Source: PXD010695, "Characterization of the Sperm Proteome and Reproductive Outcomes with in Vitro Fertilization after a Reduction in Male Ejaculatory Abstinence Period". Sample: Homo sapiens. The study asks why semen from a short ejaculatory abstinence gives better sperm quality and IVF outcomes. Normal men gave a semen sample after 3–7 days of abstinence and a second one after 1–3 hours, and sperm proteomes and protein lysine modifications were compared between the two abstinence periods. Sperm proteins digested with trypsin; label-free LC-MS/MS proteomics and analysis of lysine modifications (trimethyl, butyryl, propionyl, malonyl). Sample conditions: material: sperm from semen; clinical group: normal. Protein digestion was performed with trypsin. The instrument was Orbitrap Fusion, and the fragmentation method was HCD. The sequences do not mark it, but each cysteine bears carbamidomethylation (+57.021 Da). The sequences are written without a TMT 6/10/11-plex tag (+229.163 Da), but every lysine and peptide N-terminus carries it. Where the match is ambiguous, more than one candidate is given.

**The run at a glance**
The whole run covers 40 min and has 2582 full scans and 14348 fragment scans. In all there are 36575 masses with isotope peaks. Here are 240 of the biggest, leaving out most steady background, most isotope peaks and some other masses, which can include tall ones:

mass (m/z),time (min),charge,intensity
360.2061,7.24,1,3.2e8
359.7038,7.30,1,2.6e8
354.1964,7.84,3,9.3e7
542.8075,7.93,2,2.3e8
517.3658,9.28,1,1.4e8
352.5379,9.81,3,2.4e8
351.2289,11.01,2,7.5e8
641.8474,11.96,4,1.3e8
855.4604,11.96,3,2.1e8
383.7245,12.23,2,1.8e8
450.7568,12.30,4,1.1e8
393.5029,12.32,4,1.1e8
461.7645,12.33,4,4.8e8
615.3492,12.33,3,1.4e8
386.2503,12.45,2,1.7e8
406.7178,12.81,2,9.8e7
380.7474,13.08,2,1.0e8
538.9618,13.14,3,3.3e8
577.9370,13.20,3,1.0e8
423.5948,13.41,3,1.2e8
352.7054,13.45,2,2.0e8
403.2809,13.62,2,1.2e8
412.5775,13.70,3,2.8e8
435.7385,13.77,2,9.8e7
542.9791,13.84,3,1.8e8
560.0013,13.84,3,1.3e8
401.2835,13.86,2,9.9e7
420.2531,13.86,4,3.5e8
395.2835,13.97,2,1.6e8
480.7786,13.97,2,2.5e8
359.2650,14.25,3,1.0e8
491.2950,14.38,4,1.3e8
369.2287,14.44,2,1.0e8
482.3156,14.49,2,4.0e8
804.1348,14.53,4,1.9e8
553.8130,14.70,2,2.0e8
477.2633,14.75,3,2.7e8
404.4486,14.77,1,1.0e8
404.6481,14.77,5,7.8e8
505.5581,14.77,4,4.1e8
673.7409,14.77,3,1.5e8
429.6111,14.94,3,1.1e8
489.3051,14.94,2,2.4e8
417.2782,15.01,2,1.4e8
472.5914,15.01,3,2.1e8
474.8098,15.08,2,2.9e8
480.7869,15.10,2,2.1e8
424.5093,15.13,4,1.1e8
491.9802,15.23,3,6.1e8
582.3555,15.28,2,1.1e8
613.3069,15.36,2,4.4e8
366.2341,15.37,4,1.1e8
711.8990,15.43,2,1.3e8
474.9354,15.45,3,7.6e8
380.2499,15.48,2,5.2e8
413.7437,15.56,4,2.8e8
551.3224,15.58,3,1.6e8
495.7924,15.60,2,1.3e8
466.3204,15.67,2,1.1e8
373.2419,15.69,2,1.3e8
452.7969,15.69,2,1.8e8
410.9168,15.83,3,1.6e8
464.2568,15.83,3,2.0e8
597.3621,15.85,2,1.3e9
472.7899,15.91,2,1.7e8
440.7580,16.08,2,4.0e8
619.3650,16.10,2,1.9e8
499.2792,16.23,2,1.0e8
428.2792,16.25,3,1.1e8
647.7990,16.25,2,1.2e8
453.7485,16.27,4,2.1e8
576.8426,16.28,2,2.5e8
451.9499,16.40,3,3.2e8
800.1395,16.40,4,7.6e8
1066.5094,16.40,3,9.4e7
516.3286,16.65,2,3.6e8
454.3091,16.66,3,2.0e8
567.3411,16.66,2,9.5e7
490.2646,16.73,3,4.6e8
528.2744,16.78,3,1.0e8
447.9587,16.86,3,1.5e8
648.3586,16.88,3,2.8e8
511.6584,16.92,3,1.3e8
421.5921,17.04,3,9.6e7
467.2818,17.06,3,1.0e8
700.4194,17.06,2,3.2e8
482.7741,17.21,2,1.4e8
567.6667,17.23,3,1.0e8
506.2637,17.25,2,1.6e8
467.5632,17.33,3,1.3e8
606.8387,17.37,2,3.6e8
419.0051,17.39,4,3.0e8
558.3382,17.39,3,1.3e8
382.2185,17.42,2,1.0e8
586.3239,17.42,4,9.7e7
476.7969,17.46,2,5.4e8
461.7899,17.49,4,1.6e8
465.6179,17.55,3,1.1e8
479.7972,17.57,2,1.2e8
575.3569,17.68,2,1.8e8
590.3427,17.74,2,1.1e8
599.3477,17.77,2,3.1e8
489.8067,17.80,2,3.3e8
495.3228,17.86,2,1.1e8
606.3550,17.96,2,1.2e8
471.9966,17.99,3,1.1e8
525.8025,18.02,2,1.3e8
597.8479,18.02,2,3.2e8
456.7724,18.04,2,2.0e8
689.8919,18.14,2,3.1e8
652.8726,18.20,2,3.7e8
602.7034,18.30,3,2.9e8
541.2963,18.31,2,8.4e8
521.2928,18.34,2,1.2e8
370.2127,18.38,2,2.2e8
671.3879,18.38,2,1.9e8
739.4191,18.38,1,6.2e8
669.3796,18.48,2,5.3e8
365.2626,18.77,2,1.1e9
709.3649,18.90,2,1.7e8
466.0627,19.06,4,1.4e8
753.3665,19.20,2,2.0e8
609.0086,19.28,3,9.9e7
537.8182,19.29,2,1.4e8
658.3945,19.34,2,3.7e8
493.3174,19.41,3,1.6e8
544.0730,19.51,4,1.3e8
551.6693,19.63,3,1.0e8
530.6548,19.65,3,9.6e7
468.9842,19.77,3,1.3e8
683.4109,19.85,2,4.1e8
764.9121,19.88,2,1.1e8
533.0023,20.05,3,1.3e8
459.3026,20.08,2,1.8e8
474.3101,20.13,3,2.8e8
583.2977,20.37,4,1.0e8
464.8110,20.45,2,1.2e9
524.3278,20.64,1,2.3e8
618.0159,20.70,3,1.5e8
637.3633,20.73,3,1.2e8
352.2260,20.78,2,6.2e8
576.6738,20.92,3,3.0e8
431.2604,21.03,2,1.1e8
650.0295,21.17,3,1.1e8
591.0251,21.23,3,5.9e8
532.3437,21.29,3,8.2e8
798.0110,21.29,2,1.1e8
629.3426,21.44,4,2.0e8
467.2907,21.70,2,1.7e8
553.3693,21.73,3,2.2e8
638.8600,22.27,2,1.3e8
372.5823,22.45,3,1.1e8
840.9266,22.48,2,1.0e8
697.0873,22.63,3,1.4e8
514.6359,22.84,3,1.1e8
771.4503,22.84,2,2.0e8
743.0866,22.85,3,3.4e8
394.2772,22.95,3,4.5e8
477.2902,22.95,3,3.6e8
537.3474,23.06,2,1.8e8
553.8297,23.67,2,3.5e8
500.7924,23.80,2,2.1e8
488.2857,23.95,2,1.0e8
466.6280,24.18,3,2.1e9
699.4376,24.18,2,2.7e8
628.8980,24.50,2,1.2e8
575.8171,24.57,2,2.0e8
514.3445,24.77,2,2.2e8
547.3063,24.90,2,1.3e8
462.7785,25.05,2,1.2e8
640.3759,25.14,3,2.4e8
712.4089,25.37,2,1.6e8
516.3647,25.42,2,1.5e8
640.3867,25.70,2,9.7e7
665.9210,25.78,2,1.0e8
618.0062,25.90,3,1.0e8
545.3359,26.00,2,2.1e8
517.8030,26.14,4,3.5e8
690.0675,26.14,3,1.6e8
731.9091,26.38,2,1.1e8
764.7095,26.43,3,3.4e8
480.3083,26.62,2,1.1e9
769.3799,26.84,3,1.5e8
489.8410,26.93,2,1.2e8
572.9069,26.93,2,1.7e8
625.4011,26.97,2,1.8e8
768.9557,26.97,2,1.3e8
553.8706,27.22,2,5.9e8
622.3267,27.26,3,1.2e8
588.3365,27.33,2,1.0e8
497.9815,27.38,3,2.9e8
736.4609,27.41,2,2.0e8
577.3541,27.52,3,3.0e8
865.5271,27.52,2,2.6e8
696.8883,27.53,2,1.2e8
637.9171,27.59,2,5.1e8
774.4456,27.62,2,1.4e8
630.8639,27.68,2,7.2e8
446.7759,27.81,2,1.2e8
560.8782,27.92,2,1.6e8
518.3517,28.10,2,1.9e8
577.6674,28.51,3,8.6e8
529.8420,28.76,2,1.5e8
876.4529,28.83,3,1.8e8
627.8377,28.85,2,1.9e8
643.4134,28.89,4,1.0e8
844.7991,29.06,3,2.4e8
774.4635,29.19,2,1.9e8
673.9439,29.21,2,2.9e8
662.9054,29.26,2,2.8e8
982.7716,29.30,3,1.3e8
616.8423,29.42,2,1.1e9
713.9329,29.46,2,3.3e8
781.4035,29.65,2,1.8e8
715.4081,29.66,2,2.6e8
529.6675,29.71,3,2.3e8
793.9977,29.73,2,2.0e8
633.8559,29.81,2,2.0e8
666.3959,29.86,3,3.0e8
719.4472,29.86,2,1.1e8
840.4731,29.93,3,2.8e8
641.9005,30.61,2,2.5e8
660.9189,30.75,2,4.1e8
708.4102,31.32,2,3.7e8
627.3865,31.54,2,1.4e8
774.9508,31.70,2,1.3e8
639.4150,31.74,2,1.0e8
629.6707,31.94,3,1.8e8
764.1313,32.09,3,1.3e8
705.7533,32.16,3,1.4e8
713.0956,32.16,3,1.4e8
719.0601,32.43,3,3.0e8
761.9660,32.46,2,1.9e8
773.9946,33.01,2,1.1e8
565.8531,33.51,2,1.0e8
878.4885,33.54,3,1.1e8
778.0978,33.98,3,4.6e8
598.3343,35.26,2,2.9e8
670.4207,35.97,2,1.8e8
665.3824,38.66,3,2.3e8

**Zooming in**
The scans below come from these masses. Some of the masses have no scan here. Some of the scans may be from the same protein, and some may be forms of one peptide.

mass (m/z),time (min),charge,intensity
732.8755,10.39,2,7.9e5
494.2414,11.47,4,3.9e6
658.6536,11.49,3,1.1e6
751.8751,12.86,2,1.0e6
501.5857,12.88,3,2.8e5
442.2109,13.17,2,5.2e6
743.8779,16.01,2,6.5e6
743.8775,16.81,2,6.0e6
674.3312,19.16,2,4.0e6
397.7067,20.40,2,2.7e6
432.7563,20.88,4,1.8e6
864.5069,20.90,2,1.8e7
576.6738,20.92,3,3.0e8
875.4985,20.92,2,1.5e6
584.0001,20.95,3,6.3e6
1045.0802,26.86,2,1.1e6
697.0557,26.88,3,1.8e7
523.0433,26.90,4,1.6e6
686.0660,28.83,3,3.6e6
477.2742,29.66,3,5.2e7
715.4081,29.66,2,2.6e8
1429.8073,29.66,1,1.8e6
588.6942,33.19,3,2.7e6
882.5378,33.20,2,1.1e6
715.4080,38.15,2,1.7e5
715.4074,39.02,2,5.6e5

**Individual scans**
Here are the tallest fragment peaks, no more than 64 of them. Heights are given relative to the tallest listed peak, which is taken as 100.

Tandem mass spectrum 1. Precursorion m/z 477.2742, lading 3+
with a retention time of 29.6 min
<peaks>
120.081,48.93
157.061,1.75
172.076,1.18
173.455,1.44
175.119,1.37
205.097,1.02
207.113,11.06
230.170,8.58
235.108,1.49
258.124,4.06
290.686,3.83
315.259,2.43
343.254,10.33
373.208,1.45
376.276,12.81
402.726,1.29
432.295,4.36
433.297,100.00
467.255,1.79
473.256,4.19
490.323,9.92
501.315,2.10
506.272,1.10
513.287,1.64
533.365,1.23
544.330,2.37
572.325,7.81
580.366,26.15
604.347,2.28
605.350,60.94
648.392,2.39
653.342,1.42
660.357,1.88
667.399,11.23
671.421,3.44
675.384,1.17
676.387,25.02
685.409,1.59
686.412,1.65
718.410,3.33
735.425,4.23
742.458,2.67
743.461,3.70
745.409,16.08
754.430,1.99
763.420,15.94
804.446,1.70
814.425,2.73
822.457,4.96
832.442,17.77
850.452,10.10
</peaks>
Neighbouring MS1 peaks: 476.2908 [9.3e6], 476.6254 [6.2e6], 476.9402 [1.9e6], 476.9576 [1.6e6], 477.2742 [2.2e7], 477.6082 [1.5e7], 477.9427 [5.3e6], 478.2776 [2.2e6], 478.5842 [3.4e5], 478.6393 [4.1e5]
What each peak is:
immonium F 120.081
internal-FG 205.097
internal-SF-CO 207.113
intact tag 230.170
internal-SF 235.108
y3(2+) 290.686
a1 315.259
b1 343.254
y1 376.276
y2 433.297
b2 490.323
y3 580.366
b3 605.350
a4 648.392
y4 667.399
b4 676.387
a5 735.425
b5-H2O 745.409
y5 754.430
b5 763.420
a6 822.457
b6-H2O 832.442
b6 850.452
Top candidate: LFDASSFGK (0.99)
Further peaks fit a co-eluting peptide: DAGVIAGLNVLR (3+, m/z 476.29): y1 175.119, b3 473.256, y4 501.315, b4 572.325, y6 671.421, b5 685.409, y7 742.458

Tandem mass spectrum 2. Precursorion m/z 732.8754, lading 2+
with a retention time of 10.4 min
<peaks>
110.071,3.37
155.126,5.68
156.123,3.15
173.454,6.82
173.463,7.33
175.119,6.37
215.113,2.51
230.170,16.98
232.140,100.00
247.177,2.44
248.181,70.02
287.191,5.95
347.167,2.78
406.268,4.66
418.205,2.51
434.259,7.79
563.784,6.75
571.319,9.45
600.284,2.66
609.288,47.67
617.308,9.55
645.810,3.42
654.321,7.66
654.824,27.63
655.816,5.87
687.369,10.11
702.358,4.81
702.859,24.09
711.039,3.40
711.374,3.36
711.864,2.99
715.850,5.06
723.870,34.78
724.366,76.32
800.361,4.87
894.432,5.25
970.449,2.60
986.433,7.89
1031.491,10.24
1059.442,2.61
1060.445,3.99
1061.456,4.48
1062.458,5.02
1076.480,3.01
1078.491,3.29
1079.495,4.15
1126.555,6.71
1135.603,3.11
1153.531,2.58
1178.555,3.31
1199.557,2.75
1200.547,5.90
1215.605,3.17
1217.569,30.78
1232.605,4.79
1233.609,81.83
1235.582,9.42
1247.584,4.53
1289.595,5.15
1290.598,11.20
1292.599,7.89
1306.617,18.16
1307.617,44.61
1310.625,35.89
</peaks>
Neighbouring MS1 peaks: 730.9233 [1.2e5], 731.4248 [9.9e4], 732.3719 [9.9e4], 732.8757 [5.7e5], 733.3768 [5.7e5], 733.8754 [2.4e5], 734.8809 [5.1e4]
What each peak is: no assignments
Top candidate: none found

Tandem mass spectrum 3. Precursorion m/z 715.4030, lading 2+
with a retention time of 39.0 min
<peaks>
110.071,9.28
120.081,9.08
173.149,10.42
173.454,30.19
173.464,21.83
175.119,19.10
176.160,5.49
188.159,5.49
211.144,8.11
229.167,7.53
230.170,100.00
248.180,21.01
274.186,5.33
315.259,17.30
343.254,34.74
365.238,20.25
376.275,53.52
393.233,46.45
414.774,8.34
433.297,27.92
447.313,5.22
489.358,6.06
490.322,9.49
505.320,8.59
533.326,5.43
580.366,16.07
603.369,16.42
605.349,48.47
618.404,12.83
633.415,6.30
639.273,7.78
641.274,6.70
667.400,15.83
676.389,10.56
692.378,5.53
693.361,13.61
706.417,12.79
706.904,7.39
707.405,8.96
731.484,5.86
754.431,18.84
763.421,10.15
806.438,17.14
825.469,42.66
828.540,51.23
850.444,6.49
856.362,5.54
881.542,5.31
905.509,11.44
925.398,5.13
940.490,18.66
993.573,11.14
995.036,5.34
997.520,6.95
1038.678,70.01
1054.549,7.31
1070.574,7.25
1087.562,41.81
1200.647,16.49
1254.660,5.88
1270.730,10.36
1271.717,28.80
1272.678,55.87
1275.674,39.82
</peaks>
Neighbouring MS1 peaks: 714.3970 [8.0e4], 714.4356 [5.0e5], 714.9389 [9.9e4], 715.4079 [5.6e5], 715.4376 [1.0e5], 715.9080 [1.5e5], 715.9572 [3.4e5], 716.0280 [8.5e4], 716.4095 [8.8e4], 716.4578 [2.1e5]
The same neutral mass as scan 1, in a different charge state, but 9 min later. Recurring here: that scan's b4, b5, b6, y1, y2, y3, y4 and y5.
What each peak is:
immonium F 120.081
intact tag 230.170
a1 315.259
b1 343.254
y1 376.275
y2 433.297
b2 490.322
y3 580.366
b3 605.349
y4 667.400
b4 676.389
y5 754.431
b5 763.421
y6 825.469
b6 850.444
y7 940.490
b7 997.520
b8 1054.549
y8 1087.562
Top candidate: LFDASSFGK (0.90)

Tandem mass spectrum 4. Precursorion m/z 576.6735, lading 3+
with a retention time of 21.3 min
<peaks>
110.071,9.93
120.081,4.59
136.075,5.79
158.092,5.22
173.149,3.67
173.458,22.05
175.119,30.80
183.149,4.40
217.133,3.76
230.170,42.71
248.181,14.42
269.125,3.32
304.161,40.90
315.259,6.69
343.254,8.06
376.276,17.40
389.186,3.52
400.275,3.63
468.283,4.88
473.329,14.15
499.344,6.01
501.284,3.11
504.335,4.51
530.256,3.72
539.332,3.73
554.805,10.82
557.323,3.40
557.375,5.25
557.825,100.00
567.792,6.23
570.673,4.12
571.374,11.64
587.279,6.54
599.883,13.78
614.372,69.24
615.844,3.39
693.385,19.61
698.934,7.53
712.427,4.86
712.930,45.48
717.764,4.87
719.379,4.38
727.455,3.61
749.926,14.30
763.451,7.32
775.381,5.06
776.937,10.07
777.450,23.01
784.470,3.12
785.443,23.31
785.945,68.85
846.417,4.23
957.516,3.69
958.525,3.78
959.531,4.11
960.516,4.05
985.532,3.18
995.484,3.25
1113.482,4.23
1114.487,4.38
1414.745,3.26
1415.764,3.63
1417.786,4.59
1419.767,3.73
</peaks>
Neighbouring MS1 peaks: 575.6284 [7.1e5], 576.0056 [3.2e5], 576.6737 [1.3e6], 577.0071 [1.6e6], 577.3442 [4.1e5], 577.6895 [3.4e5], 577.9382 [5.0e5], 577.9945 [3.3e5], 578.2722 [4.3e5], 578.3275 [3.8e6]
What each peak is:
y1-NH3 158.092
y1 175.119
intact tag 230.170
y2 304.161
a1 315.259
b1 343.254
b2 400.275
b3 499.344
y7(2+) 501.284
y4 530.256
y8(2+) 557.825
parent-H2O(3+) 570.673
b7(2+) 571.374
y5 587.279
b8(2+) 599.883
b4 614.372
y11(2+) 693.385
b10(2+) 712.930
b5 727.455
b11(2+) 777.450
b6 784.470
Top candidate: LGVDIGKGPEER (0.99)

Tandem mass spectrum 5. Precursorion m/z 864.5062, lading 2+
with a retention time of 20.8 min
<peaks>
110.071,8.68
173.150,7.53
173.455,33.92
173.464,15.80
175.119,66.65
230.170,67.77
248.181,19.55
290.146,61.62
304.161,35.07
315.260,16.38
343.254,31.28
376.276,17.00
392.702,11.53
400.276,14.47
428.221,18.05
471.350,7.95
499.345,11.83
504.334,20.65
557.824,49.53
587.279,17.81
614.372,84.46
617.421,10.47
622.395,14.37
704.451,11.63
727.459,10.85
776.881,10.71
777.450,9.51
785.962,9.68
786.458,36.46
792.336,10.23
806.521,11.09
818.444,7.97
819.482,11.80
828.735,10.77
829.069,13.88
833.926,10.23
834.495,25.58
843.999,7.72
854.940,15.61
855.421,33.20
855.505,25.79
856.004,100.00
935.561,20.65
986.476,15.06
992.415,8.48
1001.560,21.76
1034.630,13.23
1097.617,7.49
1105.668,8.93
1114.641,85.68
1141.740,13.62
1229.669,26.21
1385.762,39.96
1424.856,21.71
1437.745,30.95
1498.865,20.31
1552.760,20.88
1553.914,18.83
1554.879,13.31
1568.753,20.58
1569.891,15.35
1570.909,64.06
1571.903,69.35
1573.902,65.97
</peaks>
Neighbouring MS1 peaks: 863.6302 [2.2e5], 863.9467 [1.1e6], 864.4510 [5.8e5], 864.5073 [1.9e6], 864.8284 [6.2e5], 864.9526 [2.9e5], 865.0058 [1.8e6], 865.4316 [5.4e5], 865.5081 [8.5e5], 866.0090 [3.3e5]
The same neutral mass as scan 4, at another charge. Recurring here: scan 4's b3, b4, b5, b11(2+), y1, y2, y5 and y8(2+).
What each peak is:
y1 175.119
intact tag 230.170
y2 304.161
a1 315.260
b1 343.254
b2 400.276
a3 471.350
b3 499.345
y8(2+) 557.824
y5 587.279
b4 614.372
b5 727.459
b11(2+) 777.450
parent-H2O(2+) 855.505
y7 1001.560
y8-NH3 1097.617
y8 1114.641
b7 1141.740
y9 1229.669
y11 1385.762
b10 1424.856
Top candidate: LGVDIGKGPEER (0.99)

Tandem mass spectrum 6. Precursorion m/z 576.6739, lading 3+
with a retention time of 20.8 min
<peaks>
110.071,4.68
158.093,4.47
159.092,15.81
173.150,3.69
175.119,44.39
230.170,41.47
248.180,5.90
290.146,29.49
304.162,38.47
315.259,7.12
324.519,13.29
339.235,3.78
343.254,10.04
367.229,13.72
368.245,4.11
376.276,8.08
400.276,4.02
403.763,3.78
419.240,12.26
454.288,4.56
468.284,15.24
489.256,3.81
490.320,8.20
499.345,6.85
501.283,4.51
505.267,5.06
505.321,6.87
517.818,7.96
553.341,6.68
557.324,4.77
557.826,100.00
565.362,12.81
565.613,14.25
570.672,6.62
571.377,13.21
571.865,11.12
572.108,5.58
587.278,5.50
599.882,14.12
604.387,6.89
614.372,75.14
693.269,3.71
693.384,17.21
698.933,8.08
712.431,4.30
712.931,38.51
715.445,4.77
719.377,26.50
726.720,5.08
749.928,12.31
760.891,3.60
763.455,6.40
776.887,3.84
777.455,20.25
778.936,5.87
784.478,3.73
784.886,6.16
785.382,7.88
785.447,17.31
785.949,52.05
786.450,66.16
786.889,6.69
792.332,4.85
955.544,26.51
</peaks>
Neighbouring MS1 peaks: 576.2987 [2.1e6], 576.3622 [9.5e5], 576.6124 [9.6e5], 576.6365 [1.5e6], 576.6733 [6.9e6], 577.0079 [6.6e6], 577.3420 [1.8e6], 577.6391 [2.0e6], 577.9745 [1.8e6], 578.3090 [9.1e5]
Same precursor as scan 4. Recurring here: scan 4's b10(2+), b11(2+), y1, y2, y5, y7(2+), y8(2+) and y11(2+).
What each peak is:
y1-NH3 158.093
y1 175.119
intact tag 230.170
y2 304.162
a1 315.259
b1 343.254
b2 400.276
b3 499.345
y7(2+) 501.283
y8(2+) 557.826
parent-H2O(3+) 570.672
b7(2+) 571.377
y5 587.278
b8(2+) 599.882
b4 614.372
y11(2+) 693.384
b10(2+) 712.931
b11(2+) 777.455
b6 784.478
Top candidate: LGVDIGKGPEER (0.99)

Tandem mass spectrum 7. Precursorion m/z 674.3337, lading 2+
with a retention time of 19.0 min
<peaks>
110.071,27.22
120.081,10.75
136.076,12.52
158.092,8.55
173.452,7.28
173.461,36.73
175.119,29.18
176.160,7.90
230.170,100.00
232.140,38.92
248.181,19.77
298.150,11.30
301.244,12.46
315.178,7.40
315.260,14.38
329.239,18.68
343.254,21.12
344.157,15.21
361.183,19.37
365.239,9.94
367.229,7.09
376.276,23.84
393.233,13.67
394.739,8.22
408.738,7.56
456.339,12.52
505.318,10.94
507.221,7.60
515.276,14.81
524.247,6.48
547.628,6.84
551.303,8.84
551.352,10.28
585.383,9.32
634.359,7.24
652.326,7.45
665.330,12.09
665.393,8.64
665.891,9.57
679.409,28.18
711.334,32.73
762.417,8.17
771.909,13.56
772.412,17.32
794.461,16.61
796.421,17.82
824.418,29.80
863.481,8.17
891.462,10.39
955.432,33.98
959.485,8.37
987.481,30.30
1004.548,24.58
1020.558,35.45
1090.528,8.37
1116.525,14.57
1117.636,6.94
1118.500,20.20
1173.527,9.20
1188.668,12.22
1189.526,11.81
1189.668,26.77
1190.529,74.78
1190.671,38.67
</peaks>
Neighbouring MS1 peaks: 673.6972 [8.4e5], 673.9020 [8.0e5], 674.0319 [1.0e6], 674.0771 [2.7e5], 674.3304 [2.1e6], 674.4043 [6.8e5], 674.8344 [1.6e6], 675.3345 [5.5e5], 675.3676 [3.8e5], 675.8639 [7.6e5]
What each peak is:
immonium Y 136.076
y1-NH3 158.092
y1 175.119
intact tag 230.170
y2 232.140
y3-NH3 344.157
y3 361.183
a1 365.239
b1 393.233
y4-NH3 507.221
y4 524.247
b3 551.303
parent-H2O(2+) 665.330
b4 711.334
a5 796.421
b5 824.418
y8 955.432
a6 959.485
b6 987.481
b7 1116.525
Top candidate: YGTCIYQ[Deamidated]GR (0.99)

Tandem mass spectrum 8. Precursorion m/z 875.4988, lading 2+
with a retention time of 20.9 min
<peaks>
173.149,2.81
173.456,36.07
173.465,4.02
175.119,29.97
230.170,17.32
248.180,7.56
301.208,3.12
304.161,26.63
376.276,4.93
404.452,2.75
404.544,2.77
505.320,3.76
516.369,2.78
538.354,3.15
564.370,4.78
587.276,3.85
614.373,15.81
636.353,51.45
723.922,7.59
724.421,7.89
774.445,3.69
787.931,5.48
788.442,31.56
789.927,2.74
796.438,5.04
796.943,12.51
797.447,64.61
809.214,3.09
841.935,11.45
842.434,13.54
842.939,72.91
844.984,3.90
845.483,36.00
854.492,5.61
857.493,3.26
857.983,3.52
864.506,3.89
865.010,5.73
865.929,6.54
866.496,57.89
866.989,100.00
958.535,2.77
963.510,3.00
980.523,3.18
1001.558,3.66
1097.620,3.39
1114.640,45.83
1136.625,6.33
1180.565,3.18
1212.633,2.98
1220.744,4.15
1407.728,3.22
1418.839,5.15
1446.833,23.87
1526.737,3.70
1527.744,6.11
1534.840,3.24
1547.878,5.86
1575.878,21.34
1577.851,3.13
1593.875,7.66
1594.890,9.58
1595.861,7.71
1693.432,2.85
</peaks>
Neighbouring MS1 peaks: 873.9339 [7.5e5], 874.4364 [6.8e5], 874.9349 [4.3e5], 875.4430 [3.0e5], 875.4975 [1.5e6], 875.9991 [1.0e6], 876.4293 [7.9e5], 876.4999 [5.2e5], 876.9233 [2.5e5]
Relative to scan 6, the neutral mass is about 21.98 Da heavier. Shared peaks include that scan's y1, y2 and y5. Shifted by that mass, divided by the ion's charge: scan 6's b4 to 636.353, b10(2+) to 723.922, b11(2+) to 788.442.
What each peak is:
y1 175.119
intact tag 230.170
y2 304.161
y5 587.276
b4 636.353
b10(2+) 723.922
b10(2+) 13C 724.421
b11(2+) 788.442
parent-H2O(2+) 866.496
parent-NH3(2+) 866.989
y7 1001.558
y8-NH3 1097.620
y8 1114.640
b8 1220.744
a10 1418.839
b10 1446.833
a11 1547.878
b11 1575.878
Top candidate: LGVDIGKGPEER, carrying a sodium ion in place of a proton (+21.982 Da) at an undetermined site (0.90)

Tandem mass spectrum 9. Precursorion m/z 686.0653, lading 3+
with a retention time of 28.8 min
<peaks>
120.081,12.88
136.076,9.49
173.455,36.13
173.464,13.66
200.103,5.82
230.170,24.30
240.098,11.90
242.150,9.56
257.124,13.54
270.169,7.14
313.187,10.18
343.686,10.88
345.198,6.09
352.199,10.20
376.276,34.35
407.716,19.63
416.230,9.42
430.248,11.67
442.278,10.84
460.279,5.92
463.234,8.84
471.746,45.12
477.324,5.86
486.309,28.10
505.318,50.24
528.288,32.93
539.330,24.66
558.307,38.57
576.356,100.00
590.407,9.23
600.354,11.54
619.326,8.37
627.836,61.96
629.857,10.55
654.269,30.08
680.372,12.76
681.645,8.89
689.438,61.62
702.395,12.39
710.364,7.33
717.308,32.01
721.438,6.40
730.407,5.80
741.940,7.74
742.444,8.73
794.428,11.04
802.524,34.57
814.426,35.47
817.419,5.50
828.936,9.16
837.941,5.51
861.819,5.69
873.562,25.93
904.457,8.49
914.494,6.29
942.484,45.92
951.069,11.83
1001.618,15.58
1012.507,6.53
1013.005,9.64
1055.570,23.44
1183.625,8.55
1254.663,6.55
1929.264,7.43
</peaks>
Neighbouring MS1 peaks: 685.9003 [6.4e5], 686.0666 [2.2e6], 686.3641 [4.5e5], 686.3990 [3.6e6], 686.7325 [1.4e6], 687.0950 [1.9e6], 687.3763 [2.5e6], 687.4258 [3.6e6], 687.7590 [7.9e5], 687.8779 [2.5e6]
What each peak is:
internal-AQ 200.103
intact tag 230.170
internal-QL 242.150
internal-QQ 257.124
internal-LQA 313.187
y1 376.276
b2 430.248
y2 505.318
b3 558.307
y3 576.356
y4 689.438
y5 802.524
b5 814.426
y6 873.562
a6 914.494
b6 942.484
y7 1001.618
b7 1055.570
b8 1183.625
b9 1254.663
Top candidate: EAQQQQLQALIAEK (0.99)

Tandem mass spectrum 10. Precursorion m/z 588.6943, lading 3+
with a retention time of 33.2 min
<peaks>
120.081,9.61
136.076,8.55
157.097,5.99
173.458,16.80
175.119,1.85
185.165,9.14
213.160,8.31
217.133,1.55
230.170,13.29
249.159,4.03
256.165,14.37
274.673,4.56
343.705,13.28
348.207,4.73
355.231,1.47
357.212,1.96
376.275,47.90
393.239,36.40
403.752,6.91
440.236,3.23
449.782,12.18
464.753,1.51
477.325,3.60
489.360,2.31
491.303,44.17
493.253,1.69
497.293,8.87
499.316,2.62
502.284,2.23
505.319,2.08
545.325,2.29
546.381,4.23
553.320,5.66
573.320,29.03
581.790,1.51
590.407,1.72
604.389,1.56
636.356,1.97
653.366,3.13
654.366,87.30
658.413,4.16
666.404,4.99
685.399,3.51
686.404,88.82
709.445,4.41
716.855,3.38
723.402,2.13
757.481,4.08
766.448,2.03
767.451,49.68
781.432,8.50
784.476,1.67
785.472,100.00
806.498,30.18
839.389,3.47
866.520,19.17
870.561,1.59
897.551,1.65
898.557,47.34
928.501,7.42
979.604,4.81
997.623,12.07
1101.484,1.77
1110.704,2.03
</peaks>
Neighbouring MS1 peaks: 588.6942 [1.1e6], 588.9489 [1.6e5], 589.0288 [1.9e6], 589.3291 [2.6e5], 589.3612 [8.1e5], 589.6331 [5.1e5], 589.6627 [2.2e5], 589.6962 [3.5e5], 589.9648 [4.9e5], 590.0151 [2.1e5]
What each peak is:
immonium Y 136.076
internal-LV-CO 185.165
internal-LV 213.160
intact tag 230.170
y1 376.275
y2 491.303
b4 502.284
a5 545.325
b5 573.320
y3-H2O 636.356
y3 654.366
a6 658.413
b6 686.404
a7 757.481
y4 767.451
b7 785.472
y5 866.520
a8 870.561
b8 898.557
y6 979.604
b9 997.623
b10 1110.704
Top candidate: GTGGALVLVLYDK (0.99)

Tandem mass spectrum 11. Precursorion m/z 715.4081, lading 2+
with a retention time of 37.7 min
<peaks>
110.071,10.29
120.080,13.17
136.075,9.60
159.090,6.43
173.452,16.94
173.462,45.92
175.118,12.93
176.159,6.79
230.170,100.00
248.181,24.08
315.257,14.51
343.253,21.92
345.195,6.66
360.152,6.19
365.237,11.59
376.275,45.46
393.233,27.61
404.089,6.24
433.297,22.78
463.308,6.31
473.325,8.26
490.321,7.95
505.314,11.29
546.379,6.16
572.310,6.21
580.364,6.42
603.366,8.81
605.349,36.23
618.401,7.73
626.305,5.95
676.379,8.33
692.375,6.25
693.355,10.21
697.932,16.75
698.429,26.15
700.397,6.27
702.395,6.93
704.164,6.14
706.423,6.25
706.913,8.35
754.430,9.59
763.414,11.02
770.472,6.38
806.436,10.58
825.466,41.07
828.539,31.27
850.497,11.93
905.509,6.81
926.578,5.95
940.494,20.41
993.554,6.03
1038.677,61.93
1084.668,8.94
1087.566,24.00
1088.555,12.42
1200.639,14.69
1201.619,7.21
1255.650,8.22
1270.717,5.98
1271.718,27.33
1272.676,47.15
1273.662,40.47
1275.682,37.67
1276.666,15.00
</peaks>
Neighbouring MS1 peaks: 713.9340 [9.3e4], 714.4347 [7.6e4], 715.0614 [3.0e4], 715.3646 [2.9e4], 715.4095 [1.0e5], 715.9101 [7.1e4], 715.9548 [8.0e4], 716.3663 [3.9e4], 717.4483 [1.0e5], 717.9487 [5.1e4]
The same neutral mass as scan 1, in a different charge state, but 8 min later. Shared peaks include scan 1's b2, b3, b4, b5, y1, y2, y3 and y5.
What each peak is:
immonium F 120.080
intact tag 230.170
a1 315.257
b1 343.253
y1 376.275
y2 433.297
b2 490.321
y3 580.364
b3 605.349
b4 676.379
y5 754.430
b5 763.414
y6 825.466
y7 940.494
y8 1087.566
Top candidate: LFDASSFGK (0.99)

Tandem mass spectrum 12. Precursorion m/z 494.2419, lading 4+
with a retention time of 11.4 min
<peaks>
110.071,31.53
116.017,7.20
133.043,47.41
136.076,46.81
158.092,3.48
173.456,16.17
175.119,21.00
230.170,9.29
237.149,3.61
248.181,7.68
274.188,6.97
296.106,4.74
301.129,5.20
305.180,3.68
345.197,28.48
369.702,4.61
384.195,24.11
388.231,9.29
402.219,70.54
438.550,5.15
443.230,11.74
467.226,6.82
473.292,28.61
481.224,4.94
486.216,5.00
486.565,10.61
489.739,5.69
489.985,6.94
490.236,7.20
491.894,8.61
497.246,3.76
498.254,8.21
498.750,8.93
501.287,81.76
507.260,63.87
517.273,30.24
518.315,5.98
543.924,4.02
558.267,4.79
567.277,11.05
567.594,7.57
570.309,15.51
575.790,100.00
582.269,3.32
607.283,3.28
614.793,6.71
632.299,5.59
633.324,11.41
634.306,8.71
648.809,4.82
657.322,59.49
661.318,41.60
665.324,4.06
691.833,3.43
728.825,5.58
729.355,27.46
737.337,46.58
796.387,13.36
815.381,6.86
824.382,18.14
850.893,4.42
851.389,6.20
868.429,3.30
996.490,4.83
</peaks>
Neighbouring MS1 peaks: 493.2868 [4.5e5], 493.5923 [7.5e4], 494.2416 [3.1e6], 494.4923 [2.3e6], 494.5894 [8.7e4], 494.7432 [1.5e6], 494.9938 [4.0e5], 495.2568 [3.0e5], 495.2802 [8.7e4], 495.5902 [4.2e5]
What each peak is:
immonium H 110.071
immonium C(cam) 133.043
immonium Y 136.076
y1-NH3 158.092
y1 175.119
intact tag 230.170
y2 274.188
internal-YH 301.129
b1 345.197
y9(3+) 384.195
y3 388.231
b2 402.219
y10(3+) 438.550
y7(2+) 443.230
a3 473.292
b6(2+) 481.224
b10(3+) 486.565
parent-H2O(4+) 489.739
parent-NH3(4+) 489.985
parent-NH3(4+) 13C 490.236
y11(3+) 491.894
internal-QRPD 497.246
y8-H2O(2+) 498.254
y8-NH3(2+) 498.750
b3 501.287
y8(2+) 507.260
y4 517.273
y13(3+) 543.924
y9-NH3(2+) 567.277
b12(3+) 567.594
y9(2+) 575.790
b8-NH3(2+) 614.793
y5 632.299
a4 633.324
y10-NH3(2+) 648.809
y10(2+) 657.322
b4 661.318
y11-NH3(2+) 728.825
y6 729.355
y11(2+) 737.337
a5 796.387
y13(2+) 815.381
b5 824.382
b12(2+) 850.893
b12(2+) 13C 851.389
y7-NH3 868.429
y8-NH3 996.490
Top candidate: N[Deamidated]GVCYHQRPDENVR (0.99)

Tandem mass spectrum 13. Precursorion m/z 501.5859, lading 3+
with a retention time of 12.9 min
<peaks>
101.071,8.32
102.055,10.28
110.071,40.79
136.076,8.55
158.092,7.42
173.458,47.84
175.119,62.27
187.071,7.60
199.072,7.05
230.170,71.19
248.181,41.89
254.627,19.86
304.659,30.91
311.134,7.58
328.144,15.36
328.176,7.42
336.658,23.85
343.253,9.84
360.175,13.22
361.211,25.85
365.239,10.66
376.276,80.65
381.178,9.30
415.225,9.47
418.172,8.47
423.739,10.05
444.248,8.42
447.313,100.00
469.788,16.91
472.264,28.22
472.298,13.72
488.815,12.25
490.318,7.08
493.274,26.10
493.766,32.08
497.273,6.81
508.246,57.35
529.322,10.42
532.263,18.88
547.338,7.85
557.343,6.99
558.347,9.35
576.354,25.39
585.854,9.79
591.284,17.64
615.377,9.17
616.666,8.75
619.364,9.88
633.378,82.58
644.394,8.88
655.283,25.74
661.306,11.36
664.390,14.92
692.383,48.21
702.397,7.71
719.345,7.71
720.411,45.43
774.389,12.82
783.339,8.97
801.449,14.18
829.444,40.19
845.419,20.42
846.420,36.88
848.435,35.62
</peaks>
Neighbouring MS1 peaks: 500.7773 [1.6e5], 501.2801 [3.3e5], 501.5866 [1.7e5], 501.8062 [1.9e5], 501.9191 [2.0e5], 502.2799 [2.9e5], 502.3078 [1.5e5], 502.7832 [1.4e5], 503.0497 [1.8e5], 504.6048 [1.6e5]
What each peak is:
immonium Q 101.071
immonium E 102.055
intact tag 230.170
b1 361.211
y1 376.276
b2-CH4SO 444.248
y2 447.313
b2 508.246
y3-H2O 558.347
y3 576.354
b3-CH4SO 591.284
y4 633.378
b3 655.283
y5-H2O 702.397
b4-CH4SO 719.345
y5 720.411
b4 783.339
Top candidate: MM[Oxidation]M[Oxidation]QSGEAK (0.98)

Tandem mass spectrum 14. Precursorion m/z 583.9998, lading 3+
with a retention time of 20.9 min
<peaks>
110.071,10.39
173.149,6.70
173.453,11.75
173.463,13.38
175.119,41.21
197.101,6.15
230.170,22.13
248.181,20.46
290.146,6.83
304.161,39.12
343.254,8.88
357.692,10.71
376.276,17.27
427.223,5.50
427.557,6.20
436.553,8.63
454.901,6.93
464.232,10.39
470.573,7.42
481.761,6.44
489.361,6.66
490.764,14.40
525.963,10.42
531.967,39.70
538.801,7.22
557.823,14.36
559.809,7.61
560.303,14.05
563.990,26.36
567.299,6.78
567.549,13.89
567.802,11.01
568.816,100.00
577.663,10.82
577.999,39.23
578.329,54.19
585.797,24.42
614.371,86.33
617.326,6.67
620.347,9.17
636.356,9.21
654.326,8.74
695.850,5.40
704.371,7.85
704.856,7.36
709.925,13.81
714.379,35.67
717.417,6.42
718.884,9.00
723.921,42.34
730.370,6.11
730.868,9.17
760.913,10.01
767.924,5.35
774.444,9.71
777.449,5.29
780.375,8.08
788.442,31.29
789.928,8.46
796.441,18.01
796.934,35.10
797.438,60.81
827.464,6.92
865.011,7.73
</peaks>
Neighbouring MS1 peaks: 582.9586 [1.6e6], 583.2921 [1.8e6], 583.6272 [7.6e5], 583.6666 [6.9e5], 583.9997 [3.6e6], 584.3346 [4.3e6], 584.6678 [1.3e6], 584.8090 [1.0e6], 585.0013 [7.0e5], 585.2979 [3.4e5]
Same neutral mass and time as scan 8, whose b4, b10(2+), b11(2+) and y2 recur. So this is probably the same peptide, though this scan can't settle it alone.
What each peak is: no assignments
Top candidate: not identified

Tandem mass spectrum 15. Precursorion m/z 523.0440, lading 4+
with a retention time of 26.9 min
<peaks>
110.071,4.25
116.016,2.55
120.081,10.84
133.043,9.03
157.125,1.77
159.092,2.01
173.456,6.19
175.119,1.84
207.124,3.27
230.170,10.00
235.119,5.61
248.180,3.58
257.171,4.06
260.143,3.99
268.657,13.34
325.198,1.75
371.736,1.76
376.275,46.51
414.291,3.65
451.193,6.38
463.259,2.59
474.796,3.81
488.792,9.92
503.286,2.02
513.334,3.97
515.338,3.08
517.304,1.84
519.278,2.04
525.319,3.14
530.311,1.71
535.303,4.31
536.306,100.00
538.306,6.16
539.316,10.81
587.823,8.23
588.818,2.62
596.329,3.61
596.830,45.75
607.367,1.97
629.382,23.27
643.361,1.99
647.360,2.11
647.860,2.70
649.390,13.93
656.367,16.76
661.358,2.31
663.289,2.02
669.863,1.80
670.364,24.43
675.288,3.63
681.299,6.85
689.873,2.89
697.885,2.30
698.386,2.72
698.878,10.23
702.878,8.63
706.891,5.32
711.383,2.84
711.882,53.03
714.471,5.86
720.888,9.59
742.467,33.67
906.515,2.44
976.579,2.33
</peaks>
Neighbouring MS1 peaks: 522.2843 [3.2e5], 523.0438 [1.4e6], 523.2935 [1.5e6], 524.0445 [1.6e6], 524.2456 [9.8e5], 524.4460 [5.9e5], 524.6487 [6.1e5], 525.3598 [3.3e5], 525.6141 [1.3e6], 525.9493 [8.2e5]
What each peak is:
immonium H 110.071
immonium F 120.081
immonium C(cam) 133.043
internal-PH-CO 207.124
intact tag 230.170
internal-PH 235.119
y2-NH3(2+) 260.143
y2(2+) 268.657
y3(2+) 325.198
y1 376.275
b2 414.291
internal-PHTD 451.193
b7(2+) 488.792
b3 515.338
y2-NH3 519.278
b8-H2O(2+) 530.311
y2 536.306
b8(2+) 539.316
b9-H2O(2+) 587.823
b9(2+) 596.830
b4 629.382
y3 649.390
b10-H2O(2+) 661.358
b10(2+) 670.364
b11-H2O(2+) 711.882
a5 714.471
b11(2+) 720.888
b5 742.467
b7 976.579
Top candidate: ALTNLPHTDFTLCK (0.99)

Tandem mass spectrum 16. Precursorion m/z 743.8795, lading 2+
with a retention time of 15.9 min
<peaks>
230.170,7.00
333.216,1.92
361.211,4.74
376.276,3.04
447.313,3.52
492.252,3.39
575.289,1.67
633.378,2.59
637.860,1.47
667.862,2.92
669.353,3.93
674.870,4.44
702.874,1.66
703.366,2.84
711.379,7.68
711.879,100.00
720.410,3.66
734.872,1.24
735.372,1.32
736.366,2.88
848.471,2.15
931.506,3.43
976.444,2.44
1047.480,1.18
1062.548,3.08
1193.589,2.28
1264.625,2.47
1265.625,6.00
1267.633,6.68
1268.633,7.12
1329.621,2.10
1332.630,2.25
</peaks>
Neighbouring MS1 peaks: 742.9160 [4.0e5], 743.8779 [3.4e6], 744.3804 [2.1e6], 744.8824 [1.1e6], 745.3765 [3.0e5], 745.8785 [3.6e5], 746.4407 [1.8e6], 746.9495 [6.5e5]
Compared with scan 13, the neutral mass is about 15.99 Da lighter. Recurring here: scan 13's b1, y1, y2, y4 and y5. Moved by the same mass: that scan's b2 to 492.252.
What each peak is:
intact tag 230.170
a1 333.216
b1 361.211
y1 376.276
y2 447.313
b2 492.252
b3-CH4SO 575.289
y4 633.378
parent-CH4SO(2+) 711.879
y5 720.410
parent-H2O(2+) 734.872
parent-H2O(2+) 13C 735.372
y6 848.471
y7-CH4SO 931.506
b7-CH4SO 976.444
b8-CH4SO 1047.480
y8-CH4SO 1062.548
Top candidate: MMM[Oxidation]QSGEAK (0.85); alternatively none of these (0.15)

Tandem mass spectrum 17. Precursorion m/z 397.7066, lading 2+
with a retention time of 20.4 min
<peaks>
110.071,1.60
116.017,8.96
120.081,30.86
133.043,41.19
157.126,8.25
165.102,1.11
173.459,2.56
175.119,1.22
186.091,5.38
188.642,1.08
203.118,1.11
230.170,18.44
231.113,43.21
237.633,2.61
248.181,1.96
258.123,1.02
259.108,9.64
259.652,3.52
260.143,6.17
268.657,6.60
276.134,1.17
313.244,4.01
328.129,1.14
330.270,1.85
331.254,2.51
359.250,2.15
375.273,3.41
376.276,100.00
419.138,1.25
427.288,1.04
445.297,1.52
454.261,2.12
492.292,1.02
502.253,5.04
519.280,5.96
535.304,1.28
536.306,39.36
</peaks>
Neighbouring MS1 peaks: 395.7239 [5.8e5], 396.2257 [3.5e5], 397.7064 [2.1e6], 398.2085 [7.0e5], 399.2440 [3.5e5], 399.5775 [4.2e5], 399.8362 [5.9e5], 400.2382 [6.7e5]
What each peak is: no assignments
Top candidate: unassigned

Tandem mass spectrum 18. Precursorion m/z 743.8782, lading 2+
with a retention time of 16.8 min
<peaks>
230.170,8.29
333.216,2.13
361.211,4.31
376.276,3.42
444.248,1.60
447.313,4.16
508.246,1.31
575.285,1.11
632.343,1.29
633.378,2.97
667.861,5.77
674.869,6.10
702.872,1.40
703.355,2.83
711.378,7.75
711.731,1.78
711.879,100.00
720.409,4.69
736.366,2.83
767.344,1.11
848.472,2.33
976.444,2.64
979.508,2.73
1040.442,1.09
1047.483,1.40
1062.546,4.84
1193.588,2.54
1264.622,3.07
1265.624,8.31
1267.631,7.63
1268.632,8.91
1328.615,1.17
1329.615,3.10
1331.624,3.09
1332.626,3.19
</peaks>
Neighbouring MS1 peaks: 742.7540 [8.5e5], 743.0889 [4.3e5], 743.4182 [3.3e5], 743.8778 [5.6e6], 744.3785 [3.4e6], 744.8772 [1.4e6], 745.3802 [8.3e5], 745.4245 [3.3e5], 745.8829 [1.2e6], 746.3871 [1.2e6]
Same precursor as scan 16. A modification may sit on another residue here, which would move the fragments between the two sites. Shared peaks include scan 16's b1, y1, y2, y4, y5 and y6.
What each peak is:
intact tag 230.170
a1 333.216
b1 361.211
y1 376.276
b2-CH4SO 444.248
y2 447.313
b2 508.246
b3-CH4SO 575.285
y4 633.378
parent-CH4SO(2+) 711.879
y5 720.409
b4 767.344
y6 848.472
b7-CH4SO 976.444
y7 979.508
b7 1040.442
b8-CH4SO 1047.483
y8-CH4SO 1062.546
Top candidate: MM[Oxidation]MQSGEAK (0.85); alternatively M[Oxidation]MMQSGEAK (0.05)

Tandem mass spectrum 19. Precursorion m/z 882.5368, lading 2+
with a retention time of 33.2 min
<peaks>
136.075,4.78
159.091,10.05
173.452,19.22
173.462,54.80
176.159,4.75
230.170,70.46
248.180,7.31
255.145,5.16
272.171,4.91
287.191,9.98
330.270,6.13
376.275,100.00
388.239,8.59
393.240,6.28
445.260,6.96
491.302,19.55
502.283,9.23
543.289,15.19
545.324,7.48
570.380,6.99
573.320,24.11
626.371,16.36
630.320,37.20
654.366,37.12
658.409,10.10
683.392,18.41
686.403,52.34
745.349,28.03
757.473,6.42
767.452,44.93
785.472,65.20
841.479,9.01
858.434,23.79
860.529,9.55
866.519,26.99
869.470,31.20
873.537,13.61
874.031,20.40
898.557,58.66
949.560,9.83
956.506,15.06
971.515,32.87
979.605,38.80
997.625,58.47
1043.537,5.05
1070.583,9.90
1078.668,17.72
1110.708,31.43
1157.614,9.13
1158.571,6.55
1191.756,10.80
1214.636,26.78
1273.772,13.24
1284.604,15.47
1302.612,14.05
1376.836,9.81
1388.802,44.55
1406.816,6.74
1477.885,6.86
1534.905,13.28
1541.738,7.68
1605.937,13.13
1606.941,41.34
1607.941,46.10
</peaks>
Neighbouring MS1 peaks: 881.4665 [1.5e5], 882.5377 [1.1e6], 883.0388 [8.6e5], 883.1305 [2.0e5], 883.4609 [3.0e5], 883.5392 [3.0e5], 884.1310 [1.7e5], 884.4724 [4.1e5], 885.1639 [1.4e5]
Same neutral mass as scan 10, at another charge and at about the same time. The peaks in common include scan 10's b9, b10, y1, y2, y3, y4, y5 and y6.
What each peak is:
immonium Y 136.075
intact tag 230.170
b1 287.191
y1 376.275
b2 388.239
b3 445.260
y2 491.302
b4 502.283
a5 545.324
b5 573.320
y3 654.366
a6 658.409
b6 686.403
a7 757.473
y4 767.452
b7 785.472
y5 866.519
parent-H2O(2+) 873.537
parent-NH3(2+) 874.031
b8 898.557
y6 979.605
b9 997.625
y7 1078.668
b10 1110.708
y8 1191.756
b11 1273.772
y11 1376.836
b12 1388.802
y12 1477.885
Top candidate: GTGGALVLVLYDK (0.99)

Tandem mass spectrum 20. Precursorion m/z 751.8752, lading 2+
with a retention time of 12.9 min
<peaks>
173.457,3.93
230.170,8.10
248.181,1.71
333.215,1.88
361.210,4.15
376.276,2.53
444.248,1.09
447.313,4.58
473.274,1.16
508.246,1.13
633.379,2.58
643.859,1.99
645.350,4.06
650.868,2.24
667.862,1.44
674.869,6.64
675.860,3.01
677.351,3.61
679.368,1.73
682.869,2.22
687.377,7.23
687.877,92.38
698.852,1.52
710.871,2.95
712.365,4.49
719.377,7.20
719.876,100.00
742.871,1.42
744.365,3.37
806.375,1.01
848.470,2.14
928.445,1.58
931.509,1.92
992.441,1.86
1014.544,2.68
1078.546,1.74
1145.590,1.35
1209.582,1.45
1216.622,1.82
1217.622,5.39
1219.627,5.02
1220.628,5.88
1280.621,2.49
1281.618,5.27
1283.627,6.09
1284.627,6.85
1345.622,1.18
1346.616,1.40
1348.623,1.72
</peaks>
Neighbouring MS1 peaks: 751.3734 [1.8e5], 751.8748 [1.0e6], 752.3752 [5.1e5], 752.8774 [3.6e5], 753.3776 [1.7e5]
The same neutral mass as scan 13, in a different charge state and at about the same time. Recurring here: that scan's b1, b2, y1, y2 and y4.
What each peak is:
intact tag 230.170
a1 333.215
b1 361.210
y1 376.276
b2-CH4SO 444.248
y2 447.313
b2 508.246
y4 633.379
parent-CH4SO(2+) 719.876
parent-H2O(2+) 742.871
b5-CH4SO 806.375
y6 848.470
y7-CH4SO 931.509
b7-CH4SO 992.441
y8-CH4SO 1078.546
Top candidate: MM[Oxidation]M[Oxidation]QSGEAK (0.85); alternatively M[Oxidation]MM[Oxidation]QSGEAK (0.05)

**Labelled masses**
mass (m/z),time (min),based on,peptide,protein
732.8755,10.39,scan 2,no label,-
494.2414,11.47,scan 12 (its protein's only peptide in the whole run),N[Deamidated]GVCYHQRPDENVR,TMEM190 (rests on one peptide)
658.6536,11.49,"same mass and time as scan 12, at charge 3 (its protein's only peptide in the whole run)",N[Deamidated]GVCYHQRPDENVR,TMEM190 (rests on one peptide)
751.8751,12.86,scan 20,MM[Oxidation]M[Oxidation]QSGEAK (site uncertain),SLC25A31
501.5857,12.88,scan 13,MM[Oxidation]M[Oxidation]QSGEAK,SLC25A31
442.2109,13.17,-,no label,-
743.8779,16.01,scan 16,MMM[Oxidation]QSGEAK,SLC25A31
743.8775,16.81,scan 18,MM[Oxidation]MQSGEAK (site uncertain),SLC25A31
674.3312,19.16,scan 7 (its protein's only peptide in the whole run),YGTCIYQ[Deamidated]GR,DEFA1 (or a close relative) (rests on one peptide)
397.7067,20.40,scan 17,no label,-
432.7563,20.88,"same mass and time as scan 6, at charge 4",LGVDIGKGPEER,SLC25A31
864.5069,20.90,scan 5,LGVDIGKGPEER,SLC25A31
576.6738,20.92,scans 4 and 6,LGVDIGKGPEER,SLC25A31
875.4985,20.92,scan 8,LGVDIGKGPEER with a sodium ion in place of a proton (+21.982 Da); the site is not settled,SLC25A31
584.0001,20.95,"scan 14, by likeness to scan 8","LGVDIGKGPEER and a sodium ion in place of a proton (+21.982 Da), position not fixed by the fragments",SLC25A31
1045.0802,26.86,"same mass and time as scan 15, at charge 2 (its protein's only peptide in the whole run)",ALTNLPHTDFTLCK,EIF3K (rests on one peptide)
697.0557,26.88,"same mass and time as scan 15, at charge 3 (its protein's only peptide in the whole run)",ALTNLPHTDFTLCK,EIF3K (rests on one peptide)
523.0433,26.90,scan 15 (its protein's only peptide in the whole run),ALTNLPHTDFTLCK,EIF3K (rests on one peptide)
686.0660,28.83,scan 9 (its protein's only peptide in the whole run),EAQQQQLQALIAEK,IFT20 (rests on one peptide)
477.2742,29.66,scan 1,LFDASSFGK,SLC25A31
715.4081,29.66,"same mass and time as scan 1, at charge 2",LFDASSFGK,SLC25A31
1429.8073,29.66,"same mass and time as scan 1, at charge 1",LFDASSFGK,SLC25A31
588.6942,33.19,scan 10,GTGGALVLVLYDK,SLC25A31
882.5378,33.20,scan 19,GTGGALVLVLYDK,SLC25A31
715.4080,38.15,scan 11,LFDASSFGK,SLC25A31
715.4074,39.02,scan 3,LFDASSFGK,SLC25A31

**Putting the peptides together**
- Scans 1, 3, 4, 5, 6, 8, 10, 11, 13, 16, 18, 19 and 20: 4 peptides of ADP/ATP translocase 4 (SLC25A31, Q9H0C2). These scans cover residues 14-22, 153-164, 250-258 and 291-303 of its 315 residues.